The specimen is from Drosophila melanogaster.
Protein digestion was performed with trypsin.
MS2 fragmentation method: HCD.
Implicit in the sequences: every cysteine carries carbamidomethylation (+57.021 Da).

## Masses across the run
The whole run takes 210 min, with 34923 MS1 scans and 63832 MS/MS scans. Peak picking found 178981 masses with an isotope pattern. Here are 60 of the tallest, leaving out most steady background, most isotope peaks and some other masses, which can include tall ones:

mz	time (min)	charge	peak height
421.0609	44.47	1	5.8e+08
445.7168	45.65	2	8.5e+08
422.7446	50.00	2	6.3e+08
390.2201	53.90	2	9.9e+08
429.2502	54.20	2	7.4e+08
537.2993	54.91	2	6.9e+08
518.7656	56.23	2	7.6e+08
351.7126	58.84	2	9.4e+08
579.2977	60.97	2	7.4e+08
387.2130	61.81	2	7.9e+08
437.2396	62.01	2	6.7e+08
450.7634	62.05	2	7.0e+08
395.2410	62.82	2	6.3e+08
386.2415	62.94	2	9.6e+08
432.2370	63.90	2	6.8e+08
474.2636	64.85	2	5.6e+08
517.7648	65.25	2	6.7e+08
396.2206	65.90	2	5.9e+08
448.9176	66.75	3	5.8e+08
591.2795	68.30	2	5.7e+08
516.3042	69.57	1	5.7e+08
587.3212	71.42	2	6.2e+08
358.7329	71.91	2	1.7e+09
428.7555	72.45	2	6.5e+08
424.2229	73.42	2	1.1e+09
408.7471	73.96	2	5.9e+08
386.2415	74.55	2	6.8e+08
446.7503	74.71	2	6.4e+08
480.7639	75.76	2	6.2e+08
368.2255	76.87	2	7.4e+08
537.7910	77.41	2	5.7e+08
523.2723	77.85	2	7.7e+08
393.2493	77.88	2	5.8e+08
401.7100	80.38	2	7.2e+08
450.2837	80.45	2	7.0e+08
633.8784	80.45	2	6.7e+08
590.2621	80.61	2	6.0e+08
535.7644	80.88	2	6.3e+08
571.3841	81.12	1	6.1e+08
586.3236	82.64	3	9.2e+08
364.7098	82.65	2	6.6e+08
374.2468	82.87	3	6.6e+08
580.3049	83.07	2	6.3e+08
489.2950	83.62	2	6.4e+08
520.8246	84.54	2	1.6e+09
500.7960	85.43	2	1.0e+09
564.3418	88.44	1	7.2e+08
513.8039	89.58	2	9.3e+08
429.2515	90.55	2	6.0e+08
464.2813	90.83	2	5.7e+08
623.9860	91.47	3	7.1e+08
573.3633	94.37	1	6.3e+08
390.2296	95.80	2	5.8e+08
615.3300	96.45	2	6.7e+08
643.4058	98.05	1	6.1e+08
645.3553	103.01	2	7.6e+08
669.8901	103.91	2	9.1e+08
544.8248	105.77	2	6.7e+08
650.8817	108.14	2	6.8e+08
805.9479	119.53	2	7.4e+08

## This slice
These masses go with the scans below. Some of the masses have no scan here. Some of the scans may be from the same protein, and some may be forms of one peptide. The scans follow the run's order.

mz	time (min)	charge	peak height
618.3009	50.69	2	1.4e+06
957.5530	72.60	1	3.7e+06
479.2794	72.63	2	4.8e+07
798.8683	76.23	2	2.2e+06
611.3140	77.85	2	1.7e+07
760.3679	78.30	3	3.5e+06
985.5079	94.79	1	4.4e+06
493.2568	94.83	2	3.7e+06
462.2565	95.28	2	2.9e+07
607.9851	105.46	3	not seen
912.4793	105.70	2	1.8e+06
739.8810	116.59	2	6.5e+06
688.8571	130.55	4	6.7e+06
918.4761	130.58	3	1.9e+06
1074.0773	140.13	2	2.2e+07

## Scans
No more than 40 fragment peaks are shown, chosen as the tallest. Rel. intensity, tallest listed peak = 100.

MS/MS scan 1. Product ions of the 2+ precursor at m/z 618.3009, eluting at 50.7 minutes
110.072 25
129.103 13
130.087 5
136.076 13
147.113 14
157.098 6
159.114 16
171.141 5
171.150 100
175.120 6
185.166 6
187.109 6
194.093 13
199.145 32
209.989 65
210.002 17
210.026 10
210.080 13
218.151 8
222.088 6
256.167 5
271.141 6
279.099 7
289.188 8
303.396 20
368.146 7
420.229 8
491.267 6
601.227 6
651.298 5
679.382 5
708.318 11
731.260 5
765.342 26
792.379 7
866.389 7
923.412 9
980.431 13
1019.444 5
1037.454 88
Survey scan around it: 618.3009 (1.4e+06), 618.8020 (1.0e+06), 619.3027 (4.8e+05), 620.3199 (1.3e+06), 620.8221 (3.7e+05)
Ions assigned: 147.113 is y1 +K | 218.151 is y2 +A | 289.188 is y3 +A | 420.229 is y4 +M | 491.267 is y5 +A | 651.298 is y6 +C | 708.318 is y7 +G | 765.342 is y8 +G | 866.389 is y9 +T | 923.412 is y10 +G | 980.431 is y11 +G | 1037.454 is y12 +G | 199.145 is b2 +VV | 256.167 is b3 +G | 129.103 is y1-H2O | 130.087 is y1-NH3 | 1019.444 is y12-H2O | 171.150 is a2 | 157.098 is internal-VG | 271.141 is internal-VGGG
Candidates, best first:
1. VVGGGTGGCAMAAK (0.99)
Source protein: Sulfide:quinone oxidoreductase, mitochondrial (Sqor, Q9VZF6)

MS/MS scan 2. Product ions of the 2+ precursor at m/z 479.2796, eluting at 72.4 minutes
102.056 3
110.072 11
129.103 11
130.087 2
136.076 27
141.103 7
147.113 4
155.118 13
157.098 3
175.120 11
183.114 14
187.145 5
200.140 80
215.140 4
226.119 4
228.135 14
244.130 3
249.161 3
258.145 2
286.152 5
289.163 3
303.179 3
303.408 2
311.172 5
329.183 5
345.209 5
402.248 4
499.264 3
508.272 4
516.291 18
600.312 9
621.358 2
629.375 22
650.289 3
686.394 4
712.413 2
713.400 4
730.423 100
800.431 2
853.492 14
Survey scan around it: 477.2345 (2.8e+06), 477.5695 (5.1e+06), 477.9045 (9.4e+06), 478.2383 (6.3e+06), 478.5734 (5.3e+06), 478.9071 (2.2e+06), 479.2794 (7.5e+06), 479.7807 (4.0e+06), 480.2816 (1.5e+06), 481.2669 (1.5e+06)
Ions assigned: 175.120 is y1 +R | 303.179 is y2 +Q | 402.248 is y3 +V | 516.291 is y4 +N | 629.375 is y5 +L | 730.423 is y6 +T | 228.135 is b2 +NI | 329.183 is b3 +T | 286.152 is y2-NH3 | 499.264 is y4-NH3 | 712.413 is y6-H2O | 713.400 is y6-NH3 | 311.172 is b3-H2O | 200.140 is a2 | 187.145 is internal-IT-CO | 215.140 is internal-IT
Candidates, best first:
1. NITLNVQR (0.99)
Source protein: Sulfide:quinone oxidoreductase, mitochondrial (Sqor, Q9VZF6)

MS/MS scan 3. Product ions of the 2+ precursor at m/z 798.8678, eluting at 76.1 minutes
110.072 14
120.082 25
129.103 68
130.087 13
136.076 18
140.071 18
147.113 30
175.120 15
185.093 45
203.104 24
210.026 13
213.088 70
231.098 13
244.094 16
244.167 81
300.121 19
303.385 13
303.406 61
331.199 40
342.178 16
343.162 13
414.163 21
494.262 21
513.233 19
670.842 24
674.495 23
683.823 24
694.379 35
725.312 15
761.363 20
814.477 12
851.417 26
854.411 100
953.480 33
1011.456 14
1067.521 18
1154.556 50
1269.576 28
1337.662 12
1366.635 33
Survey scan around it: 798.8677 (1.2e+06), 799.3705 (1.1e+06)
Ions assigned: 147.113 is y1 +K | 244.167 is y2 +P | 331.199 is y3 +S | 494.262 is y4 +Y | 694.379 is y6 +SI | 854.411 is y7 +C | 953.480 is y8 +V | 1067.521 is y9 +N | 1154.556 is y10 +S | 1269.576 is y11 +D | 1366.635 is y12 +P | 683.823 is y12^2 | 231.098 is b2 +ET | 129.103 is y1-H2O | 130.087 is y1-NH3 | 213.088 is b2-H2O | 725.312 is b7-H2O | 203.104 is a2 | 185.093 is internal-SP | 300.121 is internal-PDS | 414.163 is internal-PDSN | 513.233 is internal-PDSNV | 136.076 is immonium Y
Candidates, best first:
1. ETPDSNVCSIYSPK (0.99)
Source protein: Sulfide:quinone oxidoreductase, mitochondrial (Sqor, Q9VZF6)

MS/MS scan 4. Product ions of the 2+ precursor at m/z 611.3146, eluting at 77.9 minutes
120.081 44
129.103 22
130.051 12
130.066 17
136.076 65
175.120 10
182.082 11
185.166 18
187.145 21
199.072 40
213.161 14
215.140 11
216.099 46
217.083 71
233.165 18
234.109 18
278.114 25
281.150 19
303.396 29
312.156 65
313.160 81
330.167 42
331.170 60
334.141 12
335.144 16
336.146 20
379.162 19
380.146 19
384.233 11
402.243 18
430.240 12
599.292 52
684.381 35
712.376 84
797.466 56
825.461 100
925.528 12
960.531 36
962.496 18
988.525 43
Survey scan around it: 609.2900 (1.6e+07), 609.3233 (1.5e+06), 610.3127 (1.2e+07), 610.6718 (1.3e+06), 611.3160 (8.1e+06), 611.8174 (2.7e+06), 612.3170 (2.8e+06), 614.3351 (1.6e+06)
Ions assigned: 234.109 is y2 +NT | 599.292 is b5 | 712.376 is b6 +I | 825.461 is b7 +I | 988.525 is b8 +Y | 216.099 is y2-H2O | 217.083 is y2-NH3 | 379.162 is y3-H2O | 380.146 is y3-NH3 | 684.381 is a6 | 797.466 is a7 | 960.531 is a8 | 136.076 is immonium Y
Candidates, best first:
1. RDNVNIIYNT (0.80)
2. something else (0.20)
Source protein: Sulfide:quinone oxidoreductase, mitochondrial (Sqor, Q9VZF6), if the peptide is right

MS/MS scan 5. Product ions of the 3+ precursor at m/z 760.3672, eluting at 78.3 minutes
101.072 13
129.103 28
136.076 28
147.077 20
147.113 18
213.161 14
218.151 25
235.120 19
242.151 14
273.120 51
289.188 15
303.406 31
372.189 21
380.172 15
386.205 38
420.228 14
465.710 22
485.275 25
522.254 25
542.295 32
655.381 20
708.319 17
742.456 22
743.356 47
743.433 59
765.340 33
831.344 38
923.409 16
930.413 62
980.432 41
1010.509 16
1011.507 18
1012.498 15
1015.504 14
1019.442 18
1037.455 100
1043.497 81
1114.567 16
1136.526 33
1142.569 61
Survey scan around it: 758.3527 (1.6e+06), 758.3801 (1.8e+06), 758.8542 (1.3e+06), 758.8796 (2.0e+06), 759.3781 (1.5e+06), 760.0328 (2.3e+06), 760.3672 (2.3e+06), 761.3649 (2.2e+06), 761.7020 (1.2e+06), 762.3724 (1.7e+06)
Ions assigned: 147.113 is y1 +K | 218.151 is y2 +A | 289.188 is y3 +A | 420.228 is y4 +M | 708.319 is y7 +GCA | 765.340 is y8 +G | 923.409 is y10 +GT | 980.432 is y11 +G | 1037.455 is y12 +G | 1136.526 is y13 +V | 831.344 is b6 | 930.413 is b7 +V | 465.710 is b7^2 | 1043.497 is b8 +L | 522.254 is b8^2 | 1142.569 is b9 +V | 129.103 is y1-H2O | 1019.442 is y12-H2O | 1015.504 is a8 | 1114.567 is a9 | 213.161 is internal-VL | 273.120 is internal-GGGT | 101.072 is immonium Q
Candidates, best first:
1. ERQECQVLVVGGGTGGCAMAAK with an M+1 precursor (0.99)
Source protein: Sulfide:quinone oxidoreductase, mitochondrial (Sqor, Q9VZF6)

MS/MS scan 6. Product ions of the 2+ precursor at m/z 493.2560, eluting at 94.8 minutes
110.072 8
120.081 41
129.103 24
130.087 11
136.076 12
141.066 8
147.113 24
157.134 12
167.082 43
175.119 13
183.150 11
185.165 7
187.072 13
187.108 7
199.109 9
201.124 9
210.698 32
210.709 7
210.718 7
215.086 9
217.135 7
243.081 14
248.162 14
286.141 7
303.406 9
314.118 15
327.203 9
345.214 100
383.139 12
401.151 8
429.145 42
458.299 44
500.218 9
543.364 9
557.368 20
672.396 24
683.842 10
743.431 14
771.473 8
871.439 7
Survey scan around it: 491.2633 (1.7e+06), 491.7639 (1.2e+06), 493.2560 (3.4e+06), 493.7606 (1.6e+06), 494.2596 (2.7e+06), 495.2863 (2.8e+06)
Ions assigned: 147.113 is y1 +K | 248.162 is y2 +T | 345.214 is y3 +P | 458.299 is y4 +L | 557.368 is y5 +V | 672.396 is y6 +D | 743.431 is y7 +A | 243.081 is b2 +(pyro)-QM | 314.118 is b3 +A | 429.145 is b4 +D | 129.103 is y1-H2O | 130.087 is y1-NH3 | 327.203 is y3-H2O | 215.086 is a2 | 401.151 is a4 | 187.072 is internal-AD | 199.109 is internal-PT | 286.141 is internal-ADV
Candidates, best first:
1. (pyro)-QMADVLPTK (0.99)
Source protein: Sulfide:quinone oxidoreductase, mitochondrial (Sqor, Q9VZF6)

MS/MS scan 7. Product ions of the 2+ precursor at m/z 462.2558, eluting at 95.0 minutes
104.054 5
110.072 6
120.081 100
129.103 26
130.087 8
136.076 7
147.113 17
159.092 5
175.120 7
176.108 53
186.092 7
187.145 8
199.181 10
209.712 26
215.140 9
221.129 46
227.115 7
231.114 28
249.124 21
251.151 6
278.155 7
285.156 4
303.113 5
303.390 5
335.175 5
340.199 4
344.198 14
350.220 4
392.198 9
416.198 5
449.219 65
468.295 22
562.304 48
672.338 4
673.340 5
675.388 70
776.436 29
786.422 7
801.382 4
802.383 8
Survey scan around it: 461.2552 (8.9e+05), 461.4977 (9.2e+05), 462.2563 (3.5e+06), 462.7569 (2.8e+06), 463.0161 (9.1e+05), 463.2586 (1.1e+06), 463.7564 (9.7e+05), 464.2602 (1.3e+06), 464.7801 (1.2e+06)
Ions assigned: 147.113 is y1 +K | 278.155 is y2 +M | 335.175 is y3 +G | 392.198 is y4 +G | 449.219 is y5 +G | 562.304 is y6 +I | 675.388 is y7 +L | 776.436 is y8 +T | 249.124 is b2 +FT | 129.103 is y1-H2O | 130.087 is y1-NH3 | 231.114 is b2-H2O | 344.198 is b3-H2O | 221.129 is a2 | 187.145 is internal-TL-CO | 215.140 is internal-TL | 285.156 is internal-IGGG | 303.113 is internal-GGGM | 104.054 is immonium M | 120.081 is immonium F
Candidates, best first:
1. FTLIGGGMK (0.99)
Source protein: Sulfide:quinone oxidoreductase, mitochondrial (Sqor, Q9VZF6)

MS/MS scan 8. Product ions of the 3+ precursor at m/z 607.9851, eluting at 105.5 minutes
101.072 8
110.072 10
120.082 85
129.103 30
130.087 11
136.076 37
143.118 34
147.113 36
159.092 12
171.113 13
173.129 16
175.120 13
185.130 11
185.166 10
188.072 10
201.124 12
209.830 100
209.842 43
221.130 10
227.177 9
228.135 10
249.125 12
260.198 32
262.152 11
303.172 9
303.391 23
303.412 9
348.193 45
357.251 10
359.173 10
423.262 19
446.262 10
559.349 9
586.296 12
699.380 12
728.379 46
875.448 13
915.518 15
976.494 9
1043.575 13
Ions assigned: 147.113 is y1 +K | 260.198 is y2 +I | 357.251 is y3 +P | 728.379 is y6 +PNC | 875.448 is y7 +F | 976.494 is y8 +T | 586.296 is b6 | 699.380 is b7 +I | 129.103 is y1-H2O | 130.087 is y1-NH3 | 249.125 is b5-H2O^2 | 359.173 is internal-FPN | 120.082 is immonium F
Candidates, best first:
1. TNKGNAIFTFPNCPIK (0.99)
Source protein: Sulfide:quinone oxidoreductase, mitochondrial (Sqor, Q9VZF6)

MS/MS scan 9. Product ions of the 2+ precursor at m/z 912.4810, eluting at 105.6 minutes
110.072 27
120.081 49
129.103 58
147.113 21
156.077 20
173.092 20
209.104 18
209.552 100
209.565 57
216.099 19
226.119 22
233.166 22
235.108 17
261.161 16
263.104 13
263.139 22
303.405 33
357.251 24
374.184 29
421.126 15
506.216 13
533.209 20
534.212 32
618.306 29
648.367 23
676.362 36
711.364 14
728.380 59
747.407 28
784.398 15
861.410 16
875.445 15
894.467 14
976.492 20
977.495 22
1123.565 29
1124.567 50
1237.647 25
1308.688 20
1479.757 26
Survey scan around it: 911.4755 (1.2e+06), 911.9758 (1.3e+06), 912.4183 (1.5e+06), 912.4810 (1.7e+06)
Ions assigned: 147.113 is y1 +K | 357.251 is y3 +PI | 728.380 is y6 +PNC | 875.445 is y7 +F | 976.492 is y8 +T | 1123.565 is y9 +F | 711.364 is y12^2 +NAI | 216.099 is b2 +TN | 129.103 is y1-H2O | 120.081 is immonium F | 977.495 is y8 iso1 | 1124.567 is y9 iso1
Candidates, best first:
1. TNKGNAIFTFPNCPIK with an M+2 precursor (0.85)
2. TNKGN(deam)AIFTFPNCPIK with an M+1 precursor (0.15)
Source protein: Sulfide:quinone oxidoreductase, mitochondrial (Sqor, Q9VZF6)

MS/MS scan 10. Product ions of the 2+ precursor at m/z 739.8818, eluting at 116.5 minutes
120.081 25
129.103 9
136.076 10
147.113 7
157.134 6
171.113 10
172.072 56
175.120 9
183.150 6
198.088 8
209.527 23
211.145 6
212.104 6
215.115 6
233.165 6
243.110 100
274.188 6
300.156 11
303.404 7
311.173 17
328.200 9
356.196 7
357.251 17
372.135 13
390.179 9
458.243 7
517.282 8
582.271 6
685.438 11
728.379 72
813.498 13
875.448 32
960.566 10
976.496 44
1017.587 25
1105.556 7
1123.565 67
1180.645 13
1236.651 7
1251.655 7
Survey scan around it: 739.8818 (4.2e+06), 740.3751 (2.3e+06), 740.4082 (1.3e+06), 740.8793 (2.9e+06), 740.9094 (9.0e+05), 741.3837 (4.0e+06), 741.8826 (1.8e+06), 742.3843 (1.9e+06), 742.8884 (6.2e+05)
Against scan 8, this peptide measures about 343.18 Da lighter. Shared peaks include that scan's y1, y3, y6, y7 and y8. Moved by the same mass: scan 8's b6 to 243.110 (b3 here), b7 to 356.196 (b4 here).
Ions assigned: 147.113 is y1 +K | 357.251 is y3 +PI | 517.282 is y4 +C | 728.379 is y6 +PN | 875.448 is y7 +F | 976.496 is y8 +T | 1123.565 is y9 +F | 1236.651 is y10 +I | 172.072 is b2 +GN | 243.110 is b3 +A | 356.196 is b4 +I | 129.103 is y1-H2O | 1105.556 is y9-H2O | 215.115 is a3 | 328.200 is a4 | 183.150 is internal-PI-CO | 211.145 is internal-PI | 212.104 is internal-PN | 372.135 is internal-PNC | 582.271 is internal-PNCPI | 120.081 is immonium F
Candidates, best first:
1. GNAIFTFPNCPIK (0.99)
Source protein: Sulfide:quinone oxidoreductase, mitochondrial (Sqor, Q9VZF6)
Another precursor seems to contribute: LGEYGFQNALIVR/2 at m/z 740.40, with 171.113 is b2 | 175.120 is y1 | 274.188 is y2 | 300.156 is b3 | 685.438 is y6 | 813.498 is y7 | 960.566 is y8 | 1017.587 is y9 | 1180.645 is y10

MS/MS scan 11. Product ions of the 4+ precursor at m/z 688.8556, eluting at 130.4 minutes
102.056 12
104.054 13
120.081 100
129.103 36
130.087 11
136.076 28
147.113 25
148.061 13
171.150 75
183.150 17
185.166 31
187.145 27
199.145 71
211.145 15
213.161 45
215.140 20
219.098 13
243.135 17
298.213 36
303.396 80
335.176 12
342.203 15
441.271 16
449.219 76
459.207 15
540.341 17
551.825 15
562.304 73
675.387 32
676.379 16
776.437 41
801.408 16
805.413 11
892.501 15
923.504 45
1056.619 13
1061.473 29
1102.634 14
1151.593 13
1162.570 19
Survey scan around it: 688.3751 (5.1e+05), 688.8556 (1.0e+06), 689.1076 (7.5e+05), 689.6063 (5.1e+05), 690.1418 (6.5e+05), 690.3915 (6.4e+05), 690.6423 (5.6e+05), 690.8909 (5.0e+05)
Ions assigned: 147.113 is y1 +K | 335.176 is y3 +GM | 449.219 is y5 +GG | 562.304 is y6 +I | 675.387 is y7 +L | 776.437 is y8 +T | 923.504 is y9 +F | 1151.593 is y11 +PM | 199.145 is b2 +VV | 298.213 is b3 +V | 540.341 is b5 +LE | 129.103 is y1-H2O | 130.087 is y1-NH3 | 171.150 is a2 | 185.166 is internal-VL-CO | 187.145 is internal-TL-CO | 213.161 is internal-VL | 215.140 is internal-TL | 243.135 is internal-LE | 342.203 is internal-VLE | 441.271 is internal-VVLE | 102.056 is immonium E | 104.054 is immonium M | 120.081 is immonium F | 136.076 is immonium Y
Candidates, best first:
1. VVVLEPEDKHYYQPMFTLIGGGMK with an M+1 precursor (0.85)
2. something else (0.15)
Source protein: Sulfide:quinone oxidoreductase, mitochondrial (Sqor, Q9VZF6)

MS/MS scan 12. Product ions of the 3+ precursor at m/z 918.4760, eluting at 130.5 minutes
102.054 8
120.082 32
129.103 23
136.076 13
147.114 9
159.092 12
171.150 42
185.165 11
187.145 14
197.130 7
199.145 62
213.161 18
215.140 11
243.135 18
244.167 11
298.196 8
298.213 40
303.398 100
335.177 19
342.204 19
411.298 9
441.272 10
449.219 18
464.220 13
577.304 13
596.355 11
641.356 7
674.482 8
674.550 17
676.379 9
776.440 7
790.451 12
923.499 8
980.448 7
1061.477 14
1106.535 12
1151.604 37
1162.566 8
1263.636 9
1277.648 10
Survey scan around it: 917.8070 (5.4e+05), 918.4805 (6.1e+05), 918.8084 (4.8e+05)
Ions assigned: 147.114 is y1 +K | 335.177 is y3 +GM | 449.219 is y5 +GG | 776.440 is y8 +TLI | 923.499 is y9 +F | 1151.604 is y11 +PM | 1106.535 is y19^2 | 199.145 is b2 +VV | 298.213 is b3 +V | 411.298 is b4 +L | 129.103 is y1-H2O | 171.150 is a2 | 185.165 is internal-VL-CO | 187.145 is internal-TL-CO | 197.130 is internal-TL-H2O | 213.161 is internal-VL | 215.140 is internal-TL | 243.135 is internal-LE | 342.204 is internal-VLE | 441.272 is internal-VVLE | 120.082 is immonium F | 136.076 is immonium Y
Candidates, best first:
1. VVVLEPEDKHYYQPMFTLIGGGMK with an M+2 precursor (0.90)
Source protein: Sulfide:quinone oxidoreductase, mitochondrial (Sqor, Q9VZF6)

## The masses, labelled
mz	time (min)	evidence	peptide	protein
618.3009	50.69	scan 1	VVGGGTGGCAMAAK	Sqor
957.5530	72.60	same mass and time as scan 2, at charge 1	NITLNVQR	Sqor
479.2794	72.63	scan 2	NITLNVQR	Sqor
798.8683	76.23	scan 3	ETPDSNVCSIYSPK	Sqor
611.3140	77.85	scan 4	RDNVNIIYNT (uncertain)	Sqor, if the peptide is right
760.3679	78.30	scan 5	ERQECQVLVVGGGTGGCAMAAK with an M+1 precursor	Sqor
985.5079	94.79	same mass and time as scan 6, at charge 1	(pyro)-QMADVLPTK	Sqor
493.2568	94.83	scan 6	(pyro)-QMADVLPTK	Sqor
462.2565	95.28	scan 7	FTLIGGGMK	Sqor
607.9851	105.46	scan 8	TNKGNAIFTFPNCPIK	Sqor
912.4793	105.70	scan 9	TNKGNAIFTFPNCPIK with an M+2 precursor	Sqor
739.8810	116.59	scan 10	GNAIFTFPNCPIK	Sqor
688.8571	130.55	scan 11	VVVLEPEDKHYYQPMFTLIGGGMK with an M+1 precursor	Sqor
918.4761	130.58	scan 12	VVVLEPEDKHYYQPMFTLIGGGMK with an M+2 precursor	Sqor
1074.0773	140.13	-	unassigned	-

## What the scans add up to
- Scans 1, 2, 3, 5, 6, 7, 8, 9, 10, 11 and 12: 9 peptides of Sulfide:quinone oxidoreductase, mitochondrial (Sqor, Q9VZF6). These scans cover residues 40-61, 71-94, 102-110, 162-175, 187-202 and 256-263 of its 457 residues. Scan 4 may belong here too.